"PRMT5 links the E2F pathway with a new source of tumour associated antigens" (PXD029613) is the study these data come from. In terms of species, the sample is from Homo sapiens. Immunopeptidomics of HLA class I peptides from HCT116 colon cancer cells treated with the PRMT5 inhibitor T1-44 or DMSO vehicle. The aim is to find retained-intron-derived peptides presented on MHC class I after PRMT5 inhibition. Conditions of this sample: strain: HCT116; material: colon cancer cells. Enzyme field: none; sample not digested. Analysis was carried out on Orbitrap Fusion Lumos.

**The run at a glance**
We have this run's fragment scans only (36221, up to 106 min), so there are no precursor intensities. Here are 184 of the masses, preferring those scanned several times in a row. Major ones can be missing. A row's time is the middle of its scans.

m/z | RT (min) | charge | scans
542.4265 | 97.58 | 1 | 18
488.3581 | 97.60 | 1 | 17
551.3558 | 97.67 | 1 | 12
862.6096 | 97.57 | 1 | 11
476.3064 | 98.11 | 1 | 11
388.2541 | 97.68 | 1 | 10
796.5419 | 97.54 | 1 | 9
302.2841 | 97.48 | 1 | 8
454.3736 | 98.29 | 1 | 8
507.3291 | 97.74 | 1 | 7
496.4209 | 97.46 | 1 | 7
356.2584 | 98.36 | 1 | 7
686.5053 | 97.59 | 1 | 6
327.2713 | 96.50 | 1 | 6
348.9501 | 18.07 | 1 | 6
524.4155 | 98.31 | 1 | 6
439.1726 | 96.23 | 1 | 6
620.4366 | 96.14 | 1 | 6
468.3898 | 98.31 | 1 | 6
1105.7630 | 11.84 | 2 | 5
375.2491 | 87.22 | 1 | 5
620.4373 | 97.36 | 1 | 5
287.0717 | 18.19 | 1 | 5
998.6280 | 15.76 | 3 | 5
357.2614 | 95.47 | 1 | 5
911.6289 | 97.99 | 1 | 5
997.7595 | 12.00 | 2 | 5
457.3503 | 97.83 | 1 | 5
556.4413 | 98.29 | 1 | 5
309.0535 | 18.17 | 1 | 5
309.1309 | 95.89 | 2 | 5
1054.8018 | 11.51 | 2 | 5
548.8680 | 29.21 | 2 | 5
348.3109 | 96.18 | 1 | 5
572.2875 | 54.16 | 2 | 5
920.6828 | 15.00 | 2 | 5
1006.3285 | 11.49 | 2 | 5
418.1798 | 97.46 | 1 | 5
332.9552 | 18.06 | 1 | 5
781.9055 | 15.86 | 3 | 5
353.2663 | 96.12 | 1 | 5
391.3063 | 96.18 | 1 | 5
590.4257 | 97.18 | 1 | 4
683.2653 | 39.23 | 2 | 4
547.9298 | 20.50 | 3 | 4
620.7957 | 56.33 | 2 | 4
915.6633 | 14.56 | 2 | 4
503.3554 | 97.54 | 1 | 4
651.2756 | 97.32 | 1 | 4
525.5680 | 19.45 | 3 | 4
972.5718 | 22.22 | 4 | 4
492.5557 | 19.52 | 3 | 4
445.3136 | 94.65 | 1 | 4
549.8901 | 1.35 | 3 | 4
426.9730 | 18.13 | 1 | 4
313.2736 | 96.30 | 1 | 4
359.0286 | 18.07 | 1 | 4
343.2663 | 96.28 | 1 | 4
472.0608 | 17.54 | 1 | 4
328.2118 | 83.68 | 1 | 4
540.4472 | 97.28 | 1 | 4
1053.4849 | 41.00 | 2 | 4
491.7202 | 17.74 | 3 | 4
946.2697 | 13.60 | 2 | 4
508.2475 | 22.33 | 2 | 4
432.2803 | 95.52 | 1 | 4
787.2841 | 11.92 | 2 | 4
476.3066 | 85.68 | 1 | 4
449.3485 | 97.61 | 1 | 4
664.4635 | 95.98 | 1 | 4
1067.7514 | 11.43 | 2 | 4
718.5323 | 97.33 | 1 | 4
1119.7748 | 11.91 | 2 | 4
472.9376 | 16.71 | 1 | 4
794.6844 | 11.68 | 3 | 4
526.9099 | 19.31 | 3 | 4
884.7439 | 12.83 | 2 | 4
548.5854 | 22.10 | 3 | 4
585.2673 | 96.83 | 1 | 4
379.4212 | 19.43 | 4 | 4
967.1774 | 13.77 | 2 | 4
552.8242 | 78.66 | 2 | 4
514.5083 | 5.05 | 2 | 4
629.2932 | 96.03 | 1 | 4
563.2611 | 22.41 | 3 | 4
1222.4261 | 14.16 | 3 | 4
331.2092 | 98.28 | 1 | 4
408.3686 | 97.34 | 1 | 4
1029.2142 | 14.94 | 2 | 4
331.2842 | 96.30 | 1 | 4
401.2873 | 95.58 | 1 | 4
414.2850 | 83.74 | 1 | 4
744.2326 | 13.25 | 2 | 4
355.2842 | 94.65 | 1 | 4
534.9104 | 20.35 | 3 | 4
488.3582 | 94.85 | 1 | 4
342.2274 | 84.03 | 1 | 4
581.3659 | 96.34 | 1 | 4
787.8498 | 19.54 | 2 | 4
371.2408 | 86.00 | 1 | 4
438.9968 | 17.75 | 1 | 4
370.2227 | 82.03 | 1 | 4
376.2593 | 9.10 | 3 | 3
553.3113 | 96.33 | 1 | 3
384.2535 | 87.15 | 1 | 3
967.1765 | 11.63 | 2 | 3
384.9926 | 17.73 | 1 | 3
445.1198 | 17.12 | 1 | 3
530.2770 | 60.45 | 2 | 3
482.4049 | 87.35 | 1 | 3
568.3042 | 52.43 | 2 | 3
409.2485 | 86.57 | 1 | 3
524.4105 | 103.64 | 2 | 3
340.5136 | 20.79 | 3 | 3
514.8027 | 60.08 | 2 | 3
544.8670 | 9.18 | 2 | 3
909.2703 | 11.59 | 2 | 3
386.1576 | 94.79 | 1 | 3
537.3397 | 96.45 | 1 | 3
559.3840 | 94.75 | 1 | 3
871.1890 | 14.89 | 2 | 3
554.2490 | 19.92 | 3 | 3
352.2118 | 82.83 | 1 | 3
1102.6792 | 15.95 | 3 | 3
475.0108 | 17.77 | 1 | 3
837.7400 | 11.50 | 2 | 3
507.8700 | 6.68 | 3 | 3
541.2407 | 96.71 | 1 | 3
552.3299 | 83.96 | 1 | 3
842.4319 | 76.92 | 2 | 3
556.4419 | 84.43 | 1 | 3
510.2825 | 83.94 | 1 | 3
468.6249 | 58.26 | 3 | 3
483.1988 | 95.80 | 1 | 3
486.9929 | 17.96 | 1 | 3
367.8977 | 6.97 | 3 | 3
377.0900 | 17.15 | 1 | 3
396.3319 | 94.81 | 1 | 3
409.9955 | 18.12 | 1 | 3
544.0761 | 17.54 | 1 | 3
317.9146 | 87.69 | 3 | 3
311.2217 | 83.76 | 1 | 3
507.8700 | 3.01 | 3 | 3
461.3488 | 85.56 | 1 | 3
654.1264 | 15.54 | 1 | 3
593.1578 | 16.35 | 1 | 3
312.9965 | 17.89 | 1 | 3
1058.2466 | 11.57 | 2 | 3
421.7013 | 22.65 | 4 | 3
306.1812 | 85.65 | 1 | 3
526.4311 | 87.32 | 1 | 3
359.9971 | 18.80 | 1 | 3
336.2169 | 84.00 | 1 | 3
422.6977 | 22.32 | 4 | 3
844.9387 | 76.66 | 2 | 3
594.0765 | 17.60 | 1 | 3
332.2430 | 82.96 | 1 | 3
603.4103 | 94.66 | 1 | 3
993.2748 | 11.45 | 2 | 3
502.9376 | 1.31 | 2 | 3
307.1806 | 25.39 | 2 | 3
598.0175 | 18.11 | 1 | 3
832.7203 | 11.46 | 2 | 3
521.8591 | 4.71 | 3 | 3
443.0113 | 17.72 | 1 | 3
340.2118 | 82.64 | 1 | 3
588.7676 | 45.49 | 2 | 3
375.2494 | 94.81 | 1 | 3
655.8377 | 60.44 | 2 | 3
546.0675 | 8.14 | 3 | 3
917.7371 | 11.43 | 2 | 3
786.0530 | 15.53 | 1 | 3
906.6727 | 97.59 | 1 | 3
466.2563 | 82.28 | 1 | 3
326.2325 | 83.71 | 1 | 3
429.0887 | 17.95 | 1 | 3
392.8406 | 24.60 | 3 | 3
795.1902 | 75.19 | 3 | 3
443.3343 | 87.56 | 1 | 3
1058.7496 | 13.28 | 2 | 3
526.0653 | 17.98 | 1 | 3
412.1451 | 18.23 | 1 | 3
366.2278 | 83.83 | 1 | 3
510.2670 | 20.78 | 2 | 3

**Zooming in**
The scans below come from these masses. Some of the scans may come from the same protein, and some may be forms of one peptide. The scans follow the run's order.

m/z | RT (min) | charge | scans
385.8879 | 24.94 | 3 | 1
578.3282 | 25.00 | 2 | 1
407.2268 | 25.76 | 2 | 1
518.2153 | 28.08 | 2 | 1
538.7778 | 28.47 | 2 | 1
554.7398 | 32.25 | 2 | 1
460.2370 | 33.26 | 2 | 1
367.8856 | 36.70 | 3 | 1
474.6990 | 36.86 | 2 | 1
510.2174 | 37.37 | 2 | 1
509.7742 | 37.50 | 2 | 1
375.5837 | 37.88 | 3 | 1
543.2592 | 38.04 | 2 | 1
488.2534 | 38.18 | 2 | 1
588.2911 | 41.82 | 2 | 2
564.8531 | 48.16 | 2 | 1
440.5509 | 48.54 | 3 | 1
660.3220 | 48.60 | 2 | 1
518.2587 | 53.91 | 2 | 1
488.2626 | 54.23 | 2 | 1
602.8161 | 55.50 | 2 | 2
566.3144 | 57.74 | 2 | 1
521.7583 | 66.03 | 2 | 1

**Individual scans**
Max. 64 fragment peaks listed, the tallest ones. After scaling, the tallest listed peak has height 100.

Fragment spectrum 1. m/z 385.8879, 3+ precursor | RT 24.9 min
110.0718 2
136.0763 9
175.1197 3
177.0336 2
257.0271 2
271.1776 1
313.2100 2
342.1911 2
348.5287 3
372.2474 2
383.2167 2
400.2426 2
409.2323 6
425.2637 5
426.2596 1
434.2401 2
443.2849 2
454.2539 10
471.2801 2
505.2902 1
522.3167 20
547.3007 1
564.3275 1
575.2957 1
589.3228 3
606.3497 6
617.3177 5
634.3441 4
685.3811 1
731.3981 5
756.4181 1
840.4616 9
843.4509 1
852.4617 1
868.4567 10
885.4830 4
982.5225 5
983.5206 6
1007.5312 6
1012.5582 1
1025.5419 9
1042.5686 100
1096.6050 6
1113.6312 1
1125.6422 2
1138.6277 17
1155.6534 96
Hits:
1) RRSAYPHRL (99%)
Source protein: Regulation of nuclear pre-mRNA domain-containing protein 2 (RPRD2, Q5VT52)
Explained peaks: 110.0718 H immonium, 136.0763 Y immonium, 271.1776 y2-NH3, 313.2100 b2, 372.2474 a3, 383.2167 b3-NH3, 400.2426 b3, 425.2637 y3, 443.2849 a4, 454.2539 b4-NH3, 471.2801 b4, 505.2902 y4-NH3, 522.3167 y4, 606.3497 a5, 617.3177 b5-NH3, 634.3441 b5, 685.3811 y5, 731.3981 b6, 756.4181 y6, 840.4616 a7, 843.4509 y7, 868.4567 b7, 982.5225 y8-NH3, 983.5206 y8-NH3 13C, 1007.5312 b8-NH3, 1155.6534 precursor

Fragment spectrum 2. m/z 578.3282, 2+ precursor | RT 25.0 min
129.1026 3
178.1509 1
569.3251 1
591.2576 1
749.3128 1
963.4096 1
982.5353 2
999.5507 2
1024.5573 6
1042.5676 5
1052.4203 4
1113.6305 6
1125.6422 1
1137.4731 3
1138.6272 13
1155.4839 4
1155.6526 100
Hits:
1) RRSAYPHRL (90%)
Source protein: Regulation of nuclear pre-mRNA domain-containing protein 2 (RPRD2, Q5VT52)
Explained peaks: 569.3251 precursor-H2O 2+, 982.5353 y8-NH3, 999.5507 y8, 1024.5573 b8, 1155.6526 precursor

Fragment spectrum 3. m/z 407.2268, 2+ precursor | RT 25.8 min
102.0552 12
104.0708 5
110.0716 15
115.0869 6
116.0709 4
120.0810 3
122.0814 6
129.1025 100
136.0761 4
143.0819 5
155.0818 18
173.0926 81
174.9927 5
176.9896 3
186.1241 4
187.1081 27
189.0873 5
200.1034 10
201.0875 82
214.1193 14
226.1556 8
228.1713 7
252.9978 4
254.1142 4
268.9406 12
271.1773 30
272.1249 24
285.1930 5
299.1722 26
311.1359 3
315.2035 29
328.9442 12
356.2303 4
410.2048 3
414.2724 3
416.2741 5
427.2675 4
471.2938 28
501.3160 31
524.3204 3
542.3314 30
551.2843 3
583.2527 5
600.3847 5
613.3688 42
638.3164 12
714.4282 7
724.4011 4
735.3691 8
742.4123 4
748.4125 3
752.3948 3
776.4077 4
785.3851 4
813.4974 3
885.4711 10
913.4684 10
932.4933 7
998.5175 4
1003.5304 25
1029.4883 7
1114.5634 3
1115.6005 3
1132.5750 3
Hits:
1) AEAAGVKPA (99%)
Source protein: Ankyrin repeat and SAM domain-containing protein 1A (ANKS1A, Q92625)
Explained peaks: 102.0552 E immonium, 115.0869 int. AA-CO, 143.0819 int. AA, 173.0926 a2, 187.1081 y2, 200.1034 int. AAG, 201.0875 b2, 226.1556 int. KP, 228.1713 int. VK, 254.1142 b3-H2O, 272.1249 b3, 285.1930 int. GVK, 299.1722 int. AAGV, 315.2035 y3, 356.2303 int. AGVK, 414.2724 y4, 471.2938 y5, 542.3314 y6, 613.3688 y7, 724.4011 b8, 742.4123 y8

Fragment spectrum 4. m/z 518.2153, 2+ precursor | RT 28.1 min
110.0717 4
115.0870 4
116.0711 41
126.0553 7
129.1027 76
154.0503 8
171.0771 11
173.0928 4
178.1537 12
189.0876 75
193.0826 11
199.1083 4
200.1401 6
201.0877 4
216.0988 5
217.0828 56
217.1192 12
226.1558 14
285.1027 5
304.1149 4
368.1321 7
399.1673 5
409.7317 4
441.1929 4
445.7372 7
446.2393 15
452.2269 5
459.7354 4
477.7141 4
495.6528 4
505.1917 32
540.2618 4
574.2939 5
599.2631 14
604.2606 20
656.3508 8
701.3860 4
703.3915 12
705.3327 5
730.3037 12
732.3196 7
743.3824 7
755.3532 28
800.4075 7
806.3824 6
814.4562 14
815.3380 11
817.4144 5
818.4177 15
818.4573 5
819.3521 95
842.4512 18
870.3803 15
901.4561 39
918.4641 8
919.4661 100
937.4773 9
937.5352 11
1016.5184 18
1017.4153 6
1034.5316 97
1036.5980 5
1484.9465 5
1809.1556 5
Hits:
1) SESQVHM[Oxidation]MA (95%)
Source protein: A-kinase anchor protein 12 (AKAP12, Q02952)
Explained peaks: 110.0717 H immonium, 189.0876 a2, 217.0828 b2, 304.1149 b3, 368.1321 y3, 399.1673 b7-H2O 2+, 441.1929 y4-CH4SO, 452.2269 int. SQVH, 505.1917 y4, 540.2618 y5-CH4SO, 604.2606 y5, 732.3196 y6, 755.3532 y7-CH4SO, 815.3380 b7, 819.3521 y7

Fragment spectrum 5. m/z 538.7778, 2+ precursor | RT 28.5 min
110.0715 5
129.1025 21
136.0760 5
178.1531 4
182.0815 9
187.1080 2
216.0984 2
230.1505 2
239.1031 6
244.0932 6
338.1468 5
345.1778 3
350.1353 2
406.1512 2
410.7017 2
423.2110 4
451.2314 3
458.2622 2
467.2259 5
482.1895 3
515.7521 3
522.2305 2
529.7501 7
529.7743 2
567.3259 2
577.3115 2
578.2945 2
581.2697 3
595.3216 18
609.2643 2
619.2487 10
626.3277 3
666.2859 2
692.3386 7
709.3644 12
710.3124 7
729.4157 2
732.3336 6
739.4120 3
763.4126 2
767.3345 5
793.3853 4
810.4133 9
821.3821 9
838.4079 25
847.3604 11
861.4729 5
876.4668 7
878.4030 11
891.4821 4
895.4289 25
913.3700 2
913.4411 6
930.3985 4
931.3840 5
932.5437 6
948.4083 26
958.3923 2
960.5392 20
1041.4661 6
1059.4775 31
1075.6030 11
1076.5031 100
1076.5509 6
Hits:
1) AEHLIAQHSA (90%)
Source protein: COP9 signalosome complex subunit 6 (COPS6, Q7L5N1)
Explained peaks: 110.0715 H immonium, 338.1468 b3, 451.2314 b4, 529.7743 precursor-H2O 2+, 626.3277 y6, 739.4120 y7, 763.4126 b7, 876.4668 y8, 1076.5509 precursor
Likely also present: KTDLHNEGY, charge 2, m/z 538.75; its peaks: 182.0815 y1, 230.1505 b2, 239.1031 y2, 345.1778 b3, 458.2622 b4, 482.1895 y4, 595.3216 b5, 619.2487 y5, 709.3644 b6, 732.3336 y6, 838.4079 b7, 847.3604 y7, 895.4289 b8, 948.4083 y8

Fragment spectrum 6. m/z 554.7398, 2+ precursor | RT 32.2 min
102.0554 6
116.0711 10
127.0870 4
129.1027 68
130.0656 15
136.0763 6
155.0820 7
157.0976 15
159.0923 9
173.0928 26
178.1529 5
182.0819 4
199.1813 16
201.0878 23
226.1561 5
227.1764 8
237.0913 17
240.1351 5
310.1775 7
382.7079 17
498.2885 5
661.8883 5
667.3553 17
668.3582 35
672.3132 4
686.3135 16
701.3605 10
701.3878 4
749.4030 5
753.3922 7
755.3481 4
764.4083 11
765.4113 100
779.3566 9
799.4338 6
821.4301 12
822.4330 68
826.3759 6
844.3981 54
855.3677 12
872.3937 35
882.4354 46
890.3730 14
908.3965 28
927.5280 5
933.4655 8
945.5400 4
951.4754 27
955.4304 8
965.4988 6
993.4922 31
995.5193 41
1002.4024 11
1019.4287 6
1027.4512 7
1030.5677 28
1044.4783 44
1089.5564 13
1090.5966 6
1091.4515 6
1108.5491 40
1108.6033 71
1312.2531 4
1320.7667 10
Hits:
1) AEEKNNWM[Oxidation]A (99%)
Source protein: Son of sevenless homolog 1 (SOS1, Q07889) (or a close relative)
Explained peaks: 102.0554 E immonium, 159.0923 W immonium, 173.0928 a2, 201.0878 b2, 237.0913 y2, 686.3135 b6, 779.3566 y6, 844.3981 a7, 855.3677 b7-NH3, 872.3937 b7, 908.3965 y7, 955.4304 b8-CH4SO, 1002.4024 b8-NH3, 1019.4287 b8

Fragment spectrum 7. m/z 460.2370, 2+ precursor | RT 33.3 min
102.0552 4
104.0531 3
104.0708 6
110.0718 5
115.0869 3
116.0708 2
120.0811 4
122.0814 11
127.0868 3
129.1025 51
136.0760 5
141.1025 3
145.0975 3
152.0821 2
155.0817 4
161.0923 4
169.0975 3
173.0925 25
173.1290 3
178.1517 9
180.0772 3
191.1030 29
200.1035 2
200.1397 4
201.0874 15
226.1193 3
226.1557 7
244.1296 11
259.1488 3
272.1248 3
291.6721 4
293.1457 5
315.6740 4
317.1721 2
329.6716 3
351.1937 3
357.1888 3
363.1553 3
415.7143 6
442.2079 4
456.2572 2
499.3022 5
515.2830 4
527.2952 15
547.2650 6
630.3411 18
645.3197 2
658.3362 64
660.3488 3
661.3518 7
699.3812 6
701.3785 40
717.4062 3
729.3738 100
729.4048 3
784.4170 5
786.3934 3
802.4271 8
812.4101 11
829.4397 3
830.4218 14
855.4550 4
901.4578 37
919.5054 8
Hits:
1) AERVAMATA (99%)
Source protein: Probable E3 ubiquitin-protein ligase MID2 (MID2, Q9UJV3)
Explained peaks: 102.0552 E immonium, 104.0531 M immonium, 173.0925 a2, 191.1030 y2, 201.0874 b2, 244.1296 y3-H2O, 329.6716 b6 2+, 351.1937 y7-H2O 2+, 357.1888 b3, 415.7143 b8 2+, 456.2572 b4, 499.3022 a5, 527.2952 b5, 630.3411 a6, 658.3362 b6, 701.3785 y7-H2O, 729.3738 b7, 802.4271 a8, 812.4101 b8-H2O, 830.4218 b8

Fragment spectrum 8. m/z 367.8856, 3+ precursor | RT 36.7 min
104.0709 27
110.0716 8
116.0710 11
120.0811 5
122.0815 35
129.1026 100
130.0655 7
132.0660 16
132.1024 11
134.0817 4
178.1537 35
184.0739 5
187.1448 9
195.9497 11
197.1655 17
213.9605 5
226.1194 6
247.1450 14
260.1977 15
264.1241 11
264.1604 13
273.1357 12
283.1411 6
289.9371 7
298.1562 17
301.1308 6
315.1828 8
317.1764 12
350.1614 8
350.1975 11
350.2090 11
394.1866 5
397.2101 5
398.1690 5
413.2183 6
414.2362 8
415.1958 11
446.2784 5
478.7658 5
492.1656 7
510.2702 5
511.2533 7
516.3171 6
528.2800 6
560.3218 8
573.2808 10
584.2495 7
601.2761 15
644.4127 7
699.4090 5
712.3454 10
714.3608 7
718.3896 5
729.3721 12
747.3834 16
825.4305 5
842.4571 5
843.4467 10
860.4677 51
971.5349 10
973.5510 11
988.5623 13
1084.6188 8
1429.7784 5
Hits:
1) KIGDKNWKI (99%)
Source protein: Cytoskeleton-associated protein 5 (CKAP5, Q14008)
Explained peaks: 132.1024 y1, 260.1977 y2, 397.2101 b4-NH3, 413.2183 b7-NH3 2+, 414.2362 b4, 446.2784 y3, 478.7658 y8-NH3 2+, 560.3218 y4, 825.4305 b7-NH3, 842.4571 b7, 843.4467 y7-NH3, 860.4677 y7, 973.5510 y8

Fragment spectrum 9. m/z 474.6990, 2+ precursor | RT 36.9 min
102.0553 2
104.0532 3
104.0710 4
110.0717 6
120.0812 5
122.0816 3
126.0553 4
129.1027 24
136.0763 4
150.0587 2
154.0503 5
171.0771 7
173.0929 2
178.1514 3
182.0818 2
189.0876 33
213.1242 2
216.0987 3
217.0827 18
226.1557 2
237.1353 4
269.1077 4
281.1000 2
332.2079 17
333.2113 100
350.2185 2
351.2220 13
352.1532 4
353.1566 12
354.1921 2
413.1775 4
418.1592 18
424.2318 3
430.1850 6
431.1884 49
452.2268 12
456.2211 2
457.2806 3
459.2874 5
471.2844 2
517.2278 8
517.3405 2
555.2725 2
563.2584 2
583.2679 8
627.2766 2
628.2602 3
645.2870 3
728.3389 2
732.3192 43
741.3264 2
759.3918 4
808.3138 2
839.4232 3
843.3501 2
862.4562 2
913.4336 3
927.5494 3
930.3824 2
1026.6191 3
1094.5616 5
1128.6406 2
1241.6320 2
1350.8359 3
Compared with scan 4, the neutral mass is about 87.03 Da lighter. The peaks in common include scan 4's b2. Shifted by that mass: scan 4's y3 to 281.1000 (y2 here), y4 to 418.1592 (y3 here), y5 to 517.2278 (y4 here), y6 to 645.2870 (y5 here), y7 to 732.3192 (y6 here).
Hits:
1) SESQVHMM (99%)
Source protein: A-kinase anchor protein 12 (AKAP12, Q02952)
Explained peaks: 102.0553 E immonium, 104.0532 M immonium, 110.0717 H immonium, 150.0587 y1, 189.0876 a2, 217.0827 b2, 281.1000 y2, 418.1592 y3, 431.1884 y7 2+, 452.2268 int. SQVH, 517.2278 y4, 628.2602 y5-NH3, 645.2870 y5, 732.3192 y6, 843.3501 y7-H2O

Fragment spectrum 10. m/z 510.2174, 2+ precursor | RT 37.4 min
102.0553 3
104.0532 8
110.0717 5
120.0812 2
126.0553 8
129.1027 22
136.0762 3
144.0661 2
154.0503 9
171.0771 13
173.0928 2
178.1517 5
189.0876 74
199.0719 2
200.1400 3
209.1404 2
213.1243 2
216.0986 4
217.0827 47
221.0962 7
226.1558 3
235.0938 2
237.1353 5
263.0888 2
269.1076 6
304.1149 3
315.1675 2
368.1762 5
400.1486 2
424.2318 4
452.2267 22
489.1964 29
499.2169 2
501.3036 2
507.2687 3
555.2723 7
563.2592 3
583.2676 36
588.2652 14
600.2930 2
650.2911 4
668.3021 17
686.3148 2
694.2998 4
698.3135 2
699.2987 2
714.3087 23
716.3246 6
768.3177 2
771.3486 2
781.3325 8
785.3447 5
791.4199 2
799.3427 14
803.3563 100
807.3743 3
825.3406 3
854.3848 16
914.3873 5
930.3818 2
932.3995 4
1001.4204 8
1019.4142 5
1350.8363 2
Against scan 4, this peptide measures about 16.00 Da lighter. Shared peaks include that scan's b2 and b3. Shifted by that mass: that scan's b7 to 799.3427, y4 to 489.1964, y5 to 588.2652, y6 to 716.3246, y7 to 803.3563.
Hits:
1) SESQVHMMA (99%)
Source protein: A-kinase anchor protein 12 (AKAP12, Q02952)
Explained peaks: 102.0553 E immonium, 104.0532 M immonium, 110.0717 H immonium, 189.0876 a2, 199.0719 b2-H2O, 209.1404 int. VH-CO, 216.0986 int. SQ, 217.0827 b2, 221.0962 y2, 235.0938 int. MM-CO, 237.1353 int. VH, 263.0888 int. MM, 269.1076 int. HM, 304.1149 b3, 315.1675 int. SQV, 368.1762 int. VHM, 400.1486 int. HMM, 452.2267 int. SQVH, 489.1964 y4, 499.2169 int. VHMM, 588.2652 y5, 650.2911 b6-H2O, 668.3021 b6, 699.2987 y6-NH3, 716.3246 y6, 771.3486 a7, 781.3325 b7-H2O, 785.3447 y7-H2O, 799.3427 b7, 803.3563 y7, 914.3873 y8-H2O, 930.3818 b8, 932.3995 y8

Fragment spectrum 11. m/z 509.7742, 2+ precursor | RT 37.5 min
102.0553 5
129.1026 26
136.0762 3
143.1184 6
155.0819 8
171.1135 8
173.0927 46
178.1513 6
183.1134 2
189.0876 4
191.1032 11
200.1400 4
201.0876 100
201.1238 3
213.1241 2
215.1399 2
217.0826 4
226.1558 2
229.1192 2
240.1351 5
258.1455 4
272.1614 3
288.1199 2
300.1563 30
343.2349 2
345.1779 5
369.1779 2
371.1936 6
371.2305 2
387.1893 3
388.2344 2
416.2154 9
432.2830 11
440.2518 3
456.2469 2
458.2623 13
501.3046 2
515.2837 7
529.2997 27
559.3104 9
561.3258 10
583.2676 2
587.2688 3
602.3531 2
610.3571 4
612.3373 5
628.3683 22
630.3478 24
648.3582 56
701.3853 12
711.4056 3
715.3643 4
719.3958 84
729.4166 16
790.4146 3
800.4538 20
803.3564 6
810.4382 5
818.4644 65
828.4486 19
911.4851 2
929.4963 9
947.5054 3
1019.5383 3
Hits:
1) AEVASEKLTA (99%)
Source protein: A-kinase anchor protein 12 (AKAP12, Q02952)
Explained peaks: 102.0553 E immonium, 143.1184 int. VA-CO, 171.1135 int. VA, 173.0927 a2, 189.0876 int. SE-CO, 191.1032 y2, 201.0876 b2, 201.1238 int. EV-CO, 215.1399 int. LT, 217.0826 int. SE, 229.1192 int. EV, 240.1351 int. EK-H2O, 258.1455 int. EK, 272.1614 a3, 288.1199 int. ASE, 300.1563 b3, 343.2349 int. KLT, 345.1779 int. SEK, 371.1936 b4, 371.2305 int. EKL, 387.1893 int. EVAS, 416.2154 int. ASEK, 432.2830 y4, 456.2469 b9-H2O 2+, 458.2623 int. SEKL, 561.3258 y5, 587.2688 b6, 630.3478 y6-H2O, 648.3582 y6, 701.3853 y7-H2O, 715.3643 b7, 719.3958 y7, 800.4538 y8-H2O, 810.4382 b8-H2O, 818.4644 y8, 828.4486 b8, 911.4851 b9-H2O, 929.4963 b9, 947.5054 y9

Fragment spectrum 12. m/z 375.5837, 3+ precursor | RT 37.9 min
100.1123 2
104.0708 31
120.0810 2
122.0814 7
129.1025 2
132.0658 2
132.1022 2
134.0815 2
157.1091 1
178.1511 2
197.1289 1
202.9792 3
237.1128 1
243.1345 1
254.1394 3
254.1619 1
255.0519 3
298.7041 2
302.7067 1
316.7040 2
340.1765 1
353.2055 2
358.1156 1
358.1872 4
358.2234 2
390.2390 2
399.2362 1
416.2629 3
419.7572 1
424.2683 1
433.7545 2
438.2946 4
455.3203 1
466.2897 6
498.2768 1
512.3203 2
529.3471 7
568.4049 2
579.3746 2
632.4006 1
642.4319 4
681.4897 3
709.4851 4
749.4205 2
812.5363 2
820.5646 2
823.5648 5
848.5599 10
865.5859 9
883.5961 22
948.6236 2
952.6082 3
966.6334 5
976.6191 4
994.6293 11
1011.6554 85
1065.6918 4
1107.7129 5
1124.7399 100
Hits:
1) RRGILIRQL (99%)
Source protein: Cullin-7 (CUL7, Q14999)
Explained peaks: 132.1022 y1, 157.1091 b2 2+, 243.1345 y2-NH3, 298.7041 b5 2+, 353.2055 b3-NH3, 399.2362 y3-NH3, 416.2629 y3, 466.2897 b4-NH3, 512.3203 y4-NH3, 529.3471 y4, 579.3746 b5-NH3, 642.4319 y5, 681.4897 a6, 709.4851 b6, 812.5363 y7, 848.5599 b7-NH3, 865.5859 b7, 976.6191 b8-NH3, 1124.7399 precursor

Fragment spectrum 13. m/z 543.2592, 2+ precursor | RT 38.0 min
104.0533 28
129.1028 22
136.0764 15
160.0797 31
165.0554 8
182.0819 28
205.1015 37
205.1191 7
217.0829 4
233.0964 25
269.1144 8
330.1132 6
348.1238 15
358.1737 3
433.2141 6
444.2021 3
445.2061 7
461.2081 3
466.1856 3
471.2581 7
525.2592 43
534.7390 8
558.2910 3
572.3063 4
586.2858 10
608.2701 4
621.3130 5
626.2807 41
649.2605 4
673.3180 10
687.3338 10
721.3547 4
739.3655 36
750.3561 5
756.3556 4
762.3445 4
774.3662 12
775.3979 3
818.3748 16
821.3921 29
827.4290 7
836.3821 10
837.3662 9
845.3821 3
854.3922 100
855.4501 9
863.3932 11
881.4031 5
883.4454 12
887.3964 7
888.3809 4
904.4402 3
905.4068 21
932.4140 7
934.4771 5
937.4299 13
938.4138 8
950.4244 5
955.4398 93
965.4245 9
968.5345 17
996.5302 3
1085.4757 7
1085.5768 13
Hits: unassigned
Seems to contain ions of: MTDIKNDSY, charge 2, m/z 543.74; its peaks: 182.0819 y1, 233.0964 b2, 269.1144 y2, 348.1238 b3, 461.2081 b4, 626.2807 y5, 739.3655 y6, 818.3748 b7, 854.3922 y7, 905.4068 b8, 955.4398 y8

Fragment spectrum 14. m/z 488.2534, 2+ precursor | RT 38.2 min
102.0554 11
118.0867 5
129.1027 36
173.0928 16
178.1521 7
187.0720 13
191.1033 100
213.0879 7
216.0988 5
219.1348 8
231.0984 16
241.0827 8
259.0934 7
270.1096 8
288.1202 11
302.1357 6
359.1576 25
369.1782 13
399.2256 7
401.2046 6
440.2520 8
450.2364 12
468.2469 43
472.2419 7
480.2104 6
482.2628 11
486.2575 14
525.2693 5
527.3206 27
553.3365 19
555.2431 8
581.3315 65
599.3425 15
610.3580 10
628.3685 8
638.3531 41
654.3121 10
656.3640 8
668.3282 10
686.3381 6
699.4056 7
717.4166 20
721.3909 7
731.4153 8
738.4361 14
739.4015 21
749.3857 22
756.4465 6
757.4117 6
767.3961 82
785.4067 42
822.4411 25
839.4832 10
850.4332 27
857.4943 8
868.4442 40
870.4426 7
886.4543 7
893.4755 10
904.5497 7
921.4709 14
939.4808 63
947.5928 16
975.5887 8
Hits:
1) EEKVLGETA (99%)
Source protein: A-kinase anchor protein 12 (AKAP12, Q02952)
Explained peaks: 102.0554 a1, 173.0928 y2-H2O, 187.0720 int. GE, 191.1033 y2, 231.0984 a2, 241.0827 b2-H2O, 259.0934 b2, 270.1096 int. GET-H2O, 288.1202 int. GET, 302.1357 y3-H2O, 359.1576 y4-H2O, 369.1782 b3-H2O, 399.2256 int. VLGE, 401.2046 int. LGET, 468.2469 b4-H2O, 472.2419 y5-H2O, 486.2575 b4, 581.3315 b5-H2O, 599.3425 b5, 628.3685 a6, 638.3531 b6-H2O, 656.3640 b6, 699.4056 y7-H2O, 717.4166 y7, 757.4117 a7, 767.3961 b7-H2O, 785.4067 b7, 868.4442 b8-H2O, 886.4543 b8

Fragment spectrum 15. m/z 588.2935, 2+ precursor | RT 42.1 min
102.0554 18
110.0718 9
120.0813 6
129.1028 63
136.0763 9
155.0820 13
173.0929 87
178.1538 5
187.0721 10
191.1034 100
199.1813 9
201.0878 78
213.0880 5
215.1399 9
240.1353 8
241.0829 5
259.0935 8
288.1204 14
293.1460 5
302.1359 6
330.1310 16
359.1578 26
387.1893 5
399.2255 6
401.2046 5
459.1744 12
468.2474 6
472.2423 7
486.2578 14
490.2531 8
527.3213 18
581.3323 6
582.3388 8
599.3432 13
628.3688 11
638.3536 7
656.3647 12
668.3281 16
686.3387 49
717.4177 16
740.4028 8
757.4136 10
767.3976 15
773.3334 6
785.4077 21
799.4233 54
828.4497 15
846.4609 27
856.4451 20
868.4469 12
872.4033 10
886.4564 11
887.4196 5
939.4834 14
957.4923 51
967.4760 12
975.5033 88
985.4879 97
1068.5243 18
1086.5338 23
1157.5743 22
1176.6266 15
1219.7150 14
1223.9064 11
Relative to scan 14, the neutral mass is about 200.08 Da heavier. Shared peaks include scan 14's y2 and y7. Moved by the same mass: scan 14's b2 to 459.1744 (b4 here), b4 to 686.3387 (b6 here), b5 to 799.4233 (b7 here), b6 to 856.4451 (b8 here), b7 to 985.4879 (b9 here).
Hits:
1) AEEEKVLGETA (99%)
Source protein: A-kinase anchor protein 12 (AKAP12, Q02952)
Explained peaks: 102.0554 E immonium, 173.0929 a2, 187.0721 int. GE, 191.1034 y2, 201.0878 b2, 241.0829 int. EE-H2O, 259.0935 int. EE, 288.1204 int. GET, 302.1359 a3, 330.1310 b3, 359.1578 y4-H2O, 387.1893 int. EEK, 399.2255 int. VLGE, 401.2046 int. LGET, 459.1744 b4, 472.2423 y5-H2O, 486.2578 int. EEKV, 490.2531 y5, 668.3281 b6-H2O, 686.3387 b6, 717.4177 y7, 799.4233 b7, 828.4497 y8-H2O, 846.4609 y8, 856.4451 b8, 957.4923 y9-H2O, 967.4760 b9-H2O, 975.5033 y9, 985.4879 b9, 1068.5243 b10-H2O, 1086.5338 b10

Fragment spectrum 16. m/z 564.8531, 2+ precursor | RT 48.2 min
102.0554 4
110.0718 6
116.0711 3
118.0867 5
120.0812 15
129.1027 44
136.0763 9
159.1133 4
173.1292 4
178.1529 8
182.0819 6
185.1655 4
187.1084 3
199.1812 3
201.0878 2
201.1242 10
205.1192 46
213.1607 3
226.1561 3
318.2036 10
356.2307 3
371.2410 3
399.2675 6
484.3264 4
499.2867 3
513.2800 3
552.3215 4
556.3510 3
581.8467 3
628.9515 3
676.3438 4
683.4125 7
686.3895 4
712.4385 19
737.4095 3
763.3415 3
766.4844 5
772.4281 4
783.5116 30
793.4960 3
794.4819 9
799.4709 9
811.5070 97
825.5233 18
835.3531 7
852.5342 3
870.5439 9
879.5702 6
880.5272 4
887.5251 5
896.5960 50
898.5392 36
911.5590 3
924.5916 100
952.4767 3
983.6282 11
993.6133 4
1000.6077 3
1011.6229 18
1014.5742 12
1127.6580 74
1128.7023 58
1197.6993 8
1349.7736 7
Hits:
1) KLNKDIVISV (99%)
Source protein: X-ray repair cross-complementing protein 6 (XRCC6, P12956)
Explained peaks: 118.0867 y1, 187.1084 y2-H2O, 205.1192 y2, 318.2036 y3, 356.2307 b3, 484.3264 b4, 712.4385 b6, 783.5116 a7, 793.4960 b7-H2O, 794.4819 b7-NH3, 811.5070 b7, 887.5251 y8, 896.5960 a8, 924.5916 b8, 983.6282 a9, 993.6133 b9-H2O, 1000.6077 y9, 1011.6229 b9, 1128.7023 precursor

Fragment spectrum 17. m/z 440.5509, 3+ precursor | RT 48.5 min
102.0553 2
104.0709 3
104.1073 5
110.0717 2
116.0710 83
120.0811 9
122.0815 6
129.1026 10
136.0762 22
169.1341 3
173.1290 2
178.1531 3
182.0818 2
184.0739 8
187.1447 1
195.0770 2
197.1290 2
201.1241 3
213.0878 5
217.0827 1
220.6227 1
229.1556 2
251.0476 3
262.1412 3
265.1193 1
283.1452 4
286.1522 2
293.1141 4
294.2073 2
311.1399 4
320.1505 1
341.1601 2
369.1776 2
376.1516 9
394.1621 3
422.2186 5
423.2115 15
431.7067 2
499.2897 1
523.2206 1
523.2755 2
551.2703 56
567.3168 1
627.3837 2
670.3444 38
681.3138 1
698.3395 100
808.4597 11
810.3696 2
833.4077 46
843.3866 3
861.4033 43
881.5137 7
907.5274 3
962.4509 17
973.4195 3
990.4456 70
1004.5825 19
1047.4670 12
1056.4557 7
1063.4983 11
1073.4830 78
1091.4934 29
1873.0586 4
Hits:
1) REHQFYETLP (99%)
Source protein: Inositol hexakisphosphate kinase 2 (IP6K2, Q9UHH9)
Explained peaks: 102.0553 E immonium, 110.0717 H immonium, 116.0710 y1, 120.0811 F immonium, 136.0762 Y immonium, 229.1556 y2, 265.1193 int. YE-CO, 283.1452 int. FY-CO, 286.1522 b2, 293.1141 int. YE, 311.1399 int. FY, 341.1601 b5-NH3 2+, 376.1516 int. YET-H2O, 394.1621 int. YET, 423.2115 b3, 523.2755 a4, 551.2703 b4, 670.3444 a5, 681.3138 b5-NH3, 698.3395 b5, 833.4077 a6, 843.3866 b6-H2O, 861.4033 b6, 962.4509 a7, 973.4195 b7-NH3, 990.4456 b7, 1063.4983 a8, 1073.4830 b8-H2O, 1091.4934 b8

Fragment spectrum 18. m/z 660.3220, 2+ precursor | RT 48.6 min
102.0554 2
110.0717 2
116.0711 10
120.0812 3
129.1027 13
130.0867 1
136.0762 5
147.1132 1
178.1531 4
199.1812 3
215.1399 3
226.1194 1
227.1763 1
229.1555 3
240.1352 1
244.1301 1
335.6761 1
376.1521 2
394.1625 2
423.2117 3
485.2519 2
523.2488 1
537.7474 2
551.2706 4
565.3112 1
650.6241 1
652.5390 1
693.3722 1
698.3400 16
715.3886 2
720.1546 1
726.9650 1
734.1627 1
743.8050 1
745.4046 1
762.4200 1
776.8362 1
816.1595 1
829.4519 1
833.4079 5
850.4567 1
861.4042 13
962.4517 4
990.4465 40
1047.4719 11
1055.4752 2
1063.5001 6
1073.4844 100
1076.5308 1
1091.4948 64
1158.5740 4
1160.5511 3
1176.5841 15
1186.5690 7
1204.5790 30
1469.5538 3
Same neutral mass as scan 17, at another charge and at about the same time. The peaks in common include that scan's b3, b4, b5, b6, b7, b8, y1 and y2.
Hits:
1) REHQFYETLP (99%)
Source protein: Inositol hexakisphosphate kinase 2 (IP6K2, Q9UHH9)
Explained peaks: 102.0554 E immonium, 110.0717 H immonium, 116.0711 y1, 120.0812 F immonium, 136.0762 Y immonium, 215.1399 int. TL, 229.1555 y2, 376.1521 int. YET-H2O, 394.1625 int. YET, 423.2117 b3, 551.2706 b4, 698.3400 b5, 833.4079 a6, 861.4042 b6, 962.4517 a7, 990.4465 b7, 1063.5001 a8, 1073.4844 b8-H2O, 1091.4948 b8, 1176.5841 a9, 1186.5690 b9-H2O, 1204.5790 b9

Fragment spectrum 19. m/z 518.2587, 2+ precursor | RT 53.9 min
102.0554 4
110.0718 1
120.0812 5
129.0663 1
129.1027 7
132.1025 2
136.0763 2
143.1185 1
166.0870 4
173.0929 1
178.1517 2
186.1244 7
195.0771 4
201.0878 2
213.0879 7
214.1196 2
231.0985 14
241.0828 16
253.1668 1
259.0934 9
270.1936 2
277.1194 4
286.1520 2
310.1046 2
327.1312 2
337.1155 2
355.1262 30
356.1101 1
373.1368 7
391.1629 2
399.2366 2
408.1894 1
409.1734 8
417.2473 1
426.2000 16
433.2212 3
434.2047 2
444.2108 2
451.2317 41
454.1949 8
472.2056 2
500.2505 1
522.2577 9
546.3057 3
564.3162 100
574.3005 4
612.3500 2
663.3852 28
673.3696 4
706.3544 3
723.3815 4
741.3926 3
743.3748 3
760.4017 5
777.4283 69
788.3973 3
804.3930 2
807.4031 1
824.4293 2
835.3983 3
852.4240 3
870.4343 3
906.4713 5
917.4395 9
Hits:
1) EENVIREF (99%)
Source protein: Thioredoxin-related transmembrane protein 2 (TMX2, Q9Y320)
Explained peaks: 102.0554 a1, 120.0812 F immonium, 166.0870 y1, 186.1244 int. NV-CO, 214.1196 int. NV, 231.0985 a2, 241.0828 b2-H2O, 259.0934 b2, 270.1936 int. IR, 277.1194 y2-H2O, 286.1520 int. RE, 355.1262 b3-H2O, 356.1101 b3-NH3, 373.1368 b3, 399.2366 int. IRE, 433.2212 y3-H2O, 434.2047 y3-NH3, 444.2108 a4, 451.2317 y3, 454.1949 b4-H2O, 472.2056 b4, 546.3057 y4-H2O, 564.3162 y4, 663.3852 y5, 723.3815 b6-H2O, 741.3926 b6, 760.4017 y6-NH3, 777.4283 y6, 852.4240 b7-H2O, 870.4343 b7, 906.4713 y7

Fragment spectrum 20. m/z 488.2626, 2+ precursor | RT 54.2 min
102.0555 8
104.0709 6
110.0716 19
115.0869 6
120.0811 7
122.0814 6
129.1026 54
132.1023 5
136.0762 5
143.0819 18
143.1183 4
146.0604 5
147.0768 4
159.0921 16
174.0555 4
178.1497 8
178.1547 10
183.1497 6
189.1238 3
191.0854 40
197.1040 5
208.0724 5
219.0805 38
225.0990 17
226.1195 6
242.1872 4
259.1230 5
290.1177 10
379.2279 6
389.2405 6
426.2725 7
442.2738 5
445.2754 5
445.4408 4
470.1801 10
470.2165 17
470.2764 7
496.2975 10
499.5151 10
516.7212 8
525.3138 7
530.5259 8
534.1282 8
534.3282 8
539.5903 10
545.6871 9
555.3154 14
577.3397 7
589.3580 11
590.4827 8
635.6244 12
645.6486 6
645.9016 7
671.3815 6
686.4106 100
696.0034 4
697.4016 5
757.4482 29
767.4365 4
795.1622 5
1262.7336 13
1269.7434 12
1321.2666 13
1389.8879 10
Hits:
1) SMAPSLKEL (85%)
2) something else (15%)
Source protein: Little elongation complex subunit 2 (ICE2, Q659A1)
Explained peaks: 102.0555 E immonium, 132.1023 y1, 191.0854 a2, 219.0805 b2, 290.1177 b3, 379.2279 y7 2+, 389.2405 y3, 426.2725 int. PSLK, 555.3154 int. PSLKE, 589.3580 y5, 686.4106 y6, 757.4482 y7

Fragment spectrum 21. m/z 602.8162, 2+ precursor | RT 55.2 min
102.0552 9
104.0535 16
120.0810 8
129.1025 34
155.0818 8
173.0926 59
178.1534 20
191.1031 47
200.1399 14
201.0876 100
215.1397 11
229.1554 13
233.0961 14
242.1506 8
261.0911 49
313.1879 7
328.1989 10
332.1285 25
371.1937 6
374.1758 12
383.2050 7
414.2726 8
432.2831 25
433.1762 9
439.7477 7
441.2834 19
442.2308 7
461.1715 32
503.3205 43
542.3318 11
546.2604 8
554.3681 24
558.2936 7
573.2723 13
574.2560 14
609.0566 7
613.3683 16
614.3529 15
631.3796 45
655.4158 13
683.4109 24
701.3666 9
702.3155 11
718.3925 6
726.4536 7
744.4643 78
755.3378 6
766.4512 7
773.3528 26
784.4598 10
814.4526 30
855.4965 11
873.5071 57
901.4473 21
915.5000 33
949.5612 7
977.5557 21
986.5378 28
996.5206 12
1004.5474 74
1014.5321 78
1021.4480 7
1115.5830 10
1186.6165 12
Hits:
1) AEMELQAKLTA (99%)
Source protein: Homeobox protein TGIF1 (TGIF1, Q15583)
Explained peaks: 102.0552 E immonium, 104.0535 M immonium, 173.0926 a2, 191.1031 y2, 200.1399 int. AK, 201.0876 b2, 215.1397 int. LT, 233.0961 int. EM-CO, 242.1506 int. LQ, 261.0911 int. EM, 313.1879 int. LQA, 328.1989 int. QAK, 332.1285 b3, 371.1937 int. ELQ, 374.1758 int. MEL, 414.2726 y4-H2O, 432.2831 y4, 433.1762 a4, 441.2834 int. LQAK, 442.2308 int. ELQA, 461.1715 b4, 503.3205 y5, 546.2604 a5, 558.2936 b10 2+, 574.2560 b5, 613.3683 y6-H2O, 614.3529 y6-NH3, 631.3796 y6, 702.3155 b6, 726.4536 y7-H2O, 744.4643 y7, 755.3378 b7-H2O, 773.3528 b7, 855.4965 y8-H2O, 873.5071 y8, 901.4473 b8, 986.5378 y9-H2O, 996.5206 b9-H2O, 1004.5474 y9, 1014.5321 b9, 1115.5830 b10

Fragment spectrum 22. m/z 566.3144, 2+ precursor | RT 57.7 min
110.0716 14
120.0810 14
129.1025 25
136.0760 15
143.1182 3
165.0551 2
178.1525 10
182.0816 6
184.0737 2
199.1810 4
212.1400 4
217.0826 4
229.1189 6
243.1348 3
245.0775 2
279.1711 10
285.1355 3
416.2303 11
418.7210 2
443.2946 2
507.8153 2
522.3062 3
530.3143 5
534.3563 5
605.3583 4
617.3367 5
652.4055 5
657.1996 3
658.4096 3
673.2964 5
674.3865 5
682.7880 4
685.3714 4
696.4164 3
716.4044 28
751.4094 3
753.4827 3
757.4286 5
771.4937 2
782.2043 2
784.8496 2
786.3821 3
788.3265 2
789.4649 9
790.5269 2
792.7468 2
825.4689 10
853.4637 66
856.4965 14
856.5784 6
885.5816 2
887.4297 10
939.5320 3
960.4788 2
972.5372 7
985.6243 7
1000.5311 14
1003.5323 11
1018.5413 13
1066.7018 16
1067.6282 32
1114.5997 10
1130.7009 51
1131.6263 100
Hits:
1) KM[Oxidation]VELVHFL (99%)
Source protein: Melanoma-associated antigen 2 (MAGEA2, P43356)
Explained peaks: 110.0716 H immonium, 120.0810 F immonium, 212.1400 b2-CH4SO, 279.1711 y2, 416.2303 y3, 418.7210 b7-NH3 2+, 617.3367 b5, 652.4055 b6-CH4SO, 716.4044 b6, 757.4286 y6, 789.4649 b7-CH4SO, 825.4689 a7, 853.4637 b7, 856.4965 y7, 939.5320 y8-CH4SO, 972.5372 a8, 1000.5311 b8, 1003.5323 y8, 1131.6263 precursor

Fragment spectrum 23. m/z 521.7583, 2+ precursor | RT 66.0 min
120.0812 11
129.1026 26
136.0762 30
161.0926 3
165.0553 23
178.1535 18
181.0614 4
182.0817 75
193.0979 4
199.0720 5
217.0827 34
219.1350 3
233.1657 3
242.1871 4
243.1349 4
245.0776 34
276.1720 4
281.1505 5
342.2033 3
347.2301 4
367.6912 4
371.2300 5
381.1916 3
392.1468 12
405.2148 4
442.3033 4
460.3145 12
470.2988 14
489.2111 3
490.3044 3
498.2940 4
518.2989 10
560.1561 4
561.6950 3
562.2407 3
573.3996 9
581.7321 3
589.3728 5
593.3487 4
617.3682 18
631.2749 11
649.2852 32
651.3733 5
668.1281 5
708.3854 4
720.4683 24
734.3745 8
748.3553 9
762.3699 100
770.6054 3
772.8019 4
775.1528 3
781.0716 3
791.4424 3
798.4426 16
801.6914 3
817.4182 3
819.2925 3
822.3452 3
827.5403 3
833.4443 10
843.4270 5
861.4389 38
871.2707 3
Hits:
1) DEFKELVY (99%)
Source protein: X-ray repair cross-complementing protein 6 (XRCC6, P12956)
Explained peaks: 120.0812 F immonium, 136.0762 Y immonium, 182.0817 y1, 217.0827 a2, 243.1349 int. EL, 245.0776 b2, 276.1720 int. FK, 281.1505 y2, 342.2033 int. ELV, 371.2300 int. KEL, 392.1468 b3, 405.2148 int. EFK, 470.2988 int. KELV, 518.2989 int. FKEL, 631.2749 b5-H2O, 649.2852 b5, 651.3733 y5, 734.3745 a6, 762.3699 b6, 798.4426 y6, 833.4443 a7, 843.4270 b7-H2O, 861.4389 b7

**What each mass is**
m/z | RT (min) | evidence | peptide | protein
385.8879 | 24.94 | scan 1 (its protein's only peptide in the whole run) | RRSAYPHRL | RPRD2 (rests on one peptide)
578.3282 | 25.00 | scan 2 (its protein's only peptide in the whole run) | RRSAYPHRL | RPRD2 (rests on one peptide)
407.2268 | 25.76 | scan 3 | AEAAGVKPA | ANKS1A
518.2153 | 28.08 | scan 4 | SESQVHM[Oxidation]MA | AKAP12
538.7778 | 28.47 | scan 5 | AEHLIAQHSA | COPS6
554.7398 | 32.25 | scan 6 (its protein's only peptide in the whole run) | AEEKNNWM[Oxidation]A | SOS1 (or a close relative) (rests on one peptide)
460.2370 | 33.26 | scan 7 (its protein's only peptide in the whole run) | AERVAMATA | MID2 (rests on one peptide)
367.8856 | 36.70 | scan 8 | KIGDKNWKI | CKAP5
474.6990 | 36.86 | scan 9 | SESQVHMM | AKAP12
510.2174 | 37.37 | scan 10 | SESQVHMMA | AKAP12
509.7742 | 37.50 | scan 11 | AEVASEKLTA | AKAP12
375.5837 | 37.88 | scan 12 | RRGILIRQL | CUL7
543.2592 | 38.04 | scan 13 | unassigned | -
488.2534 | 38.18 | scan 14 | EEKVLGETA | AKAP12
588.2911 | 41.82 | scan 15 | AEEEKVLGETA | AKAP12
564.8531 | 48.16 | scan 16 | KLNKDIVISV | XRCC6
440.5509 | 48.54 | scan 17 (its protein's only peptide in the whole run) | REHQFYETLP | IP6K2 (rests on one peptide)
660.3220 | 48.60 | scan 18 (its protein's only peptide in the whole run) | REHQFYETLP | IP6K2 (rests on one peptide)
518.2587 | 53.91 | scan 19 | EENVIREF | TMX2
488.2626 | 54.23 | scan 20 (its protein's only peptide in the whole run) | SMAPSLKEL | ICE2 (rests on one peptide)
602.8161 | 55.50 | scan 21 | AEMELQAKLTA | TGIF1
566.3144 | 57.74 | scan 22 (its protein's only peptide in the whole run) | KM[Oxidation]VELVHFL | MAGEA2 (rests on one peptide)
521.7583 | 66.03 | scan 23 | DEFKELVY | XRCC6

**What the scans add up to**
- Scans 4, 9, 10, 11, 14 and 15: 5 peptides of A-kinase anchor protein 12 (AKAP12, Q02952). These scans cover residues 343-352, 885-893 and 1425-1435 of its 1782 residues.
- Scans 16 and 23: 2 peptides of X-ray repair cross-complementing protein 6 (XRCC6, P12956). These scans cover residues 262-271 and 523-530 of its 609 residues.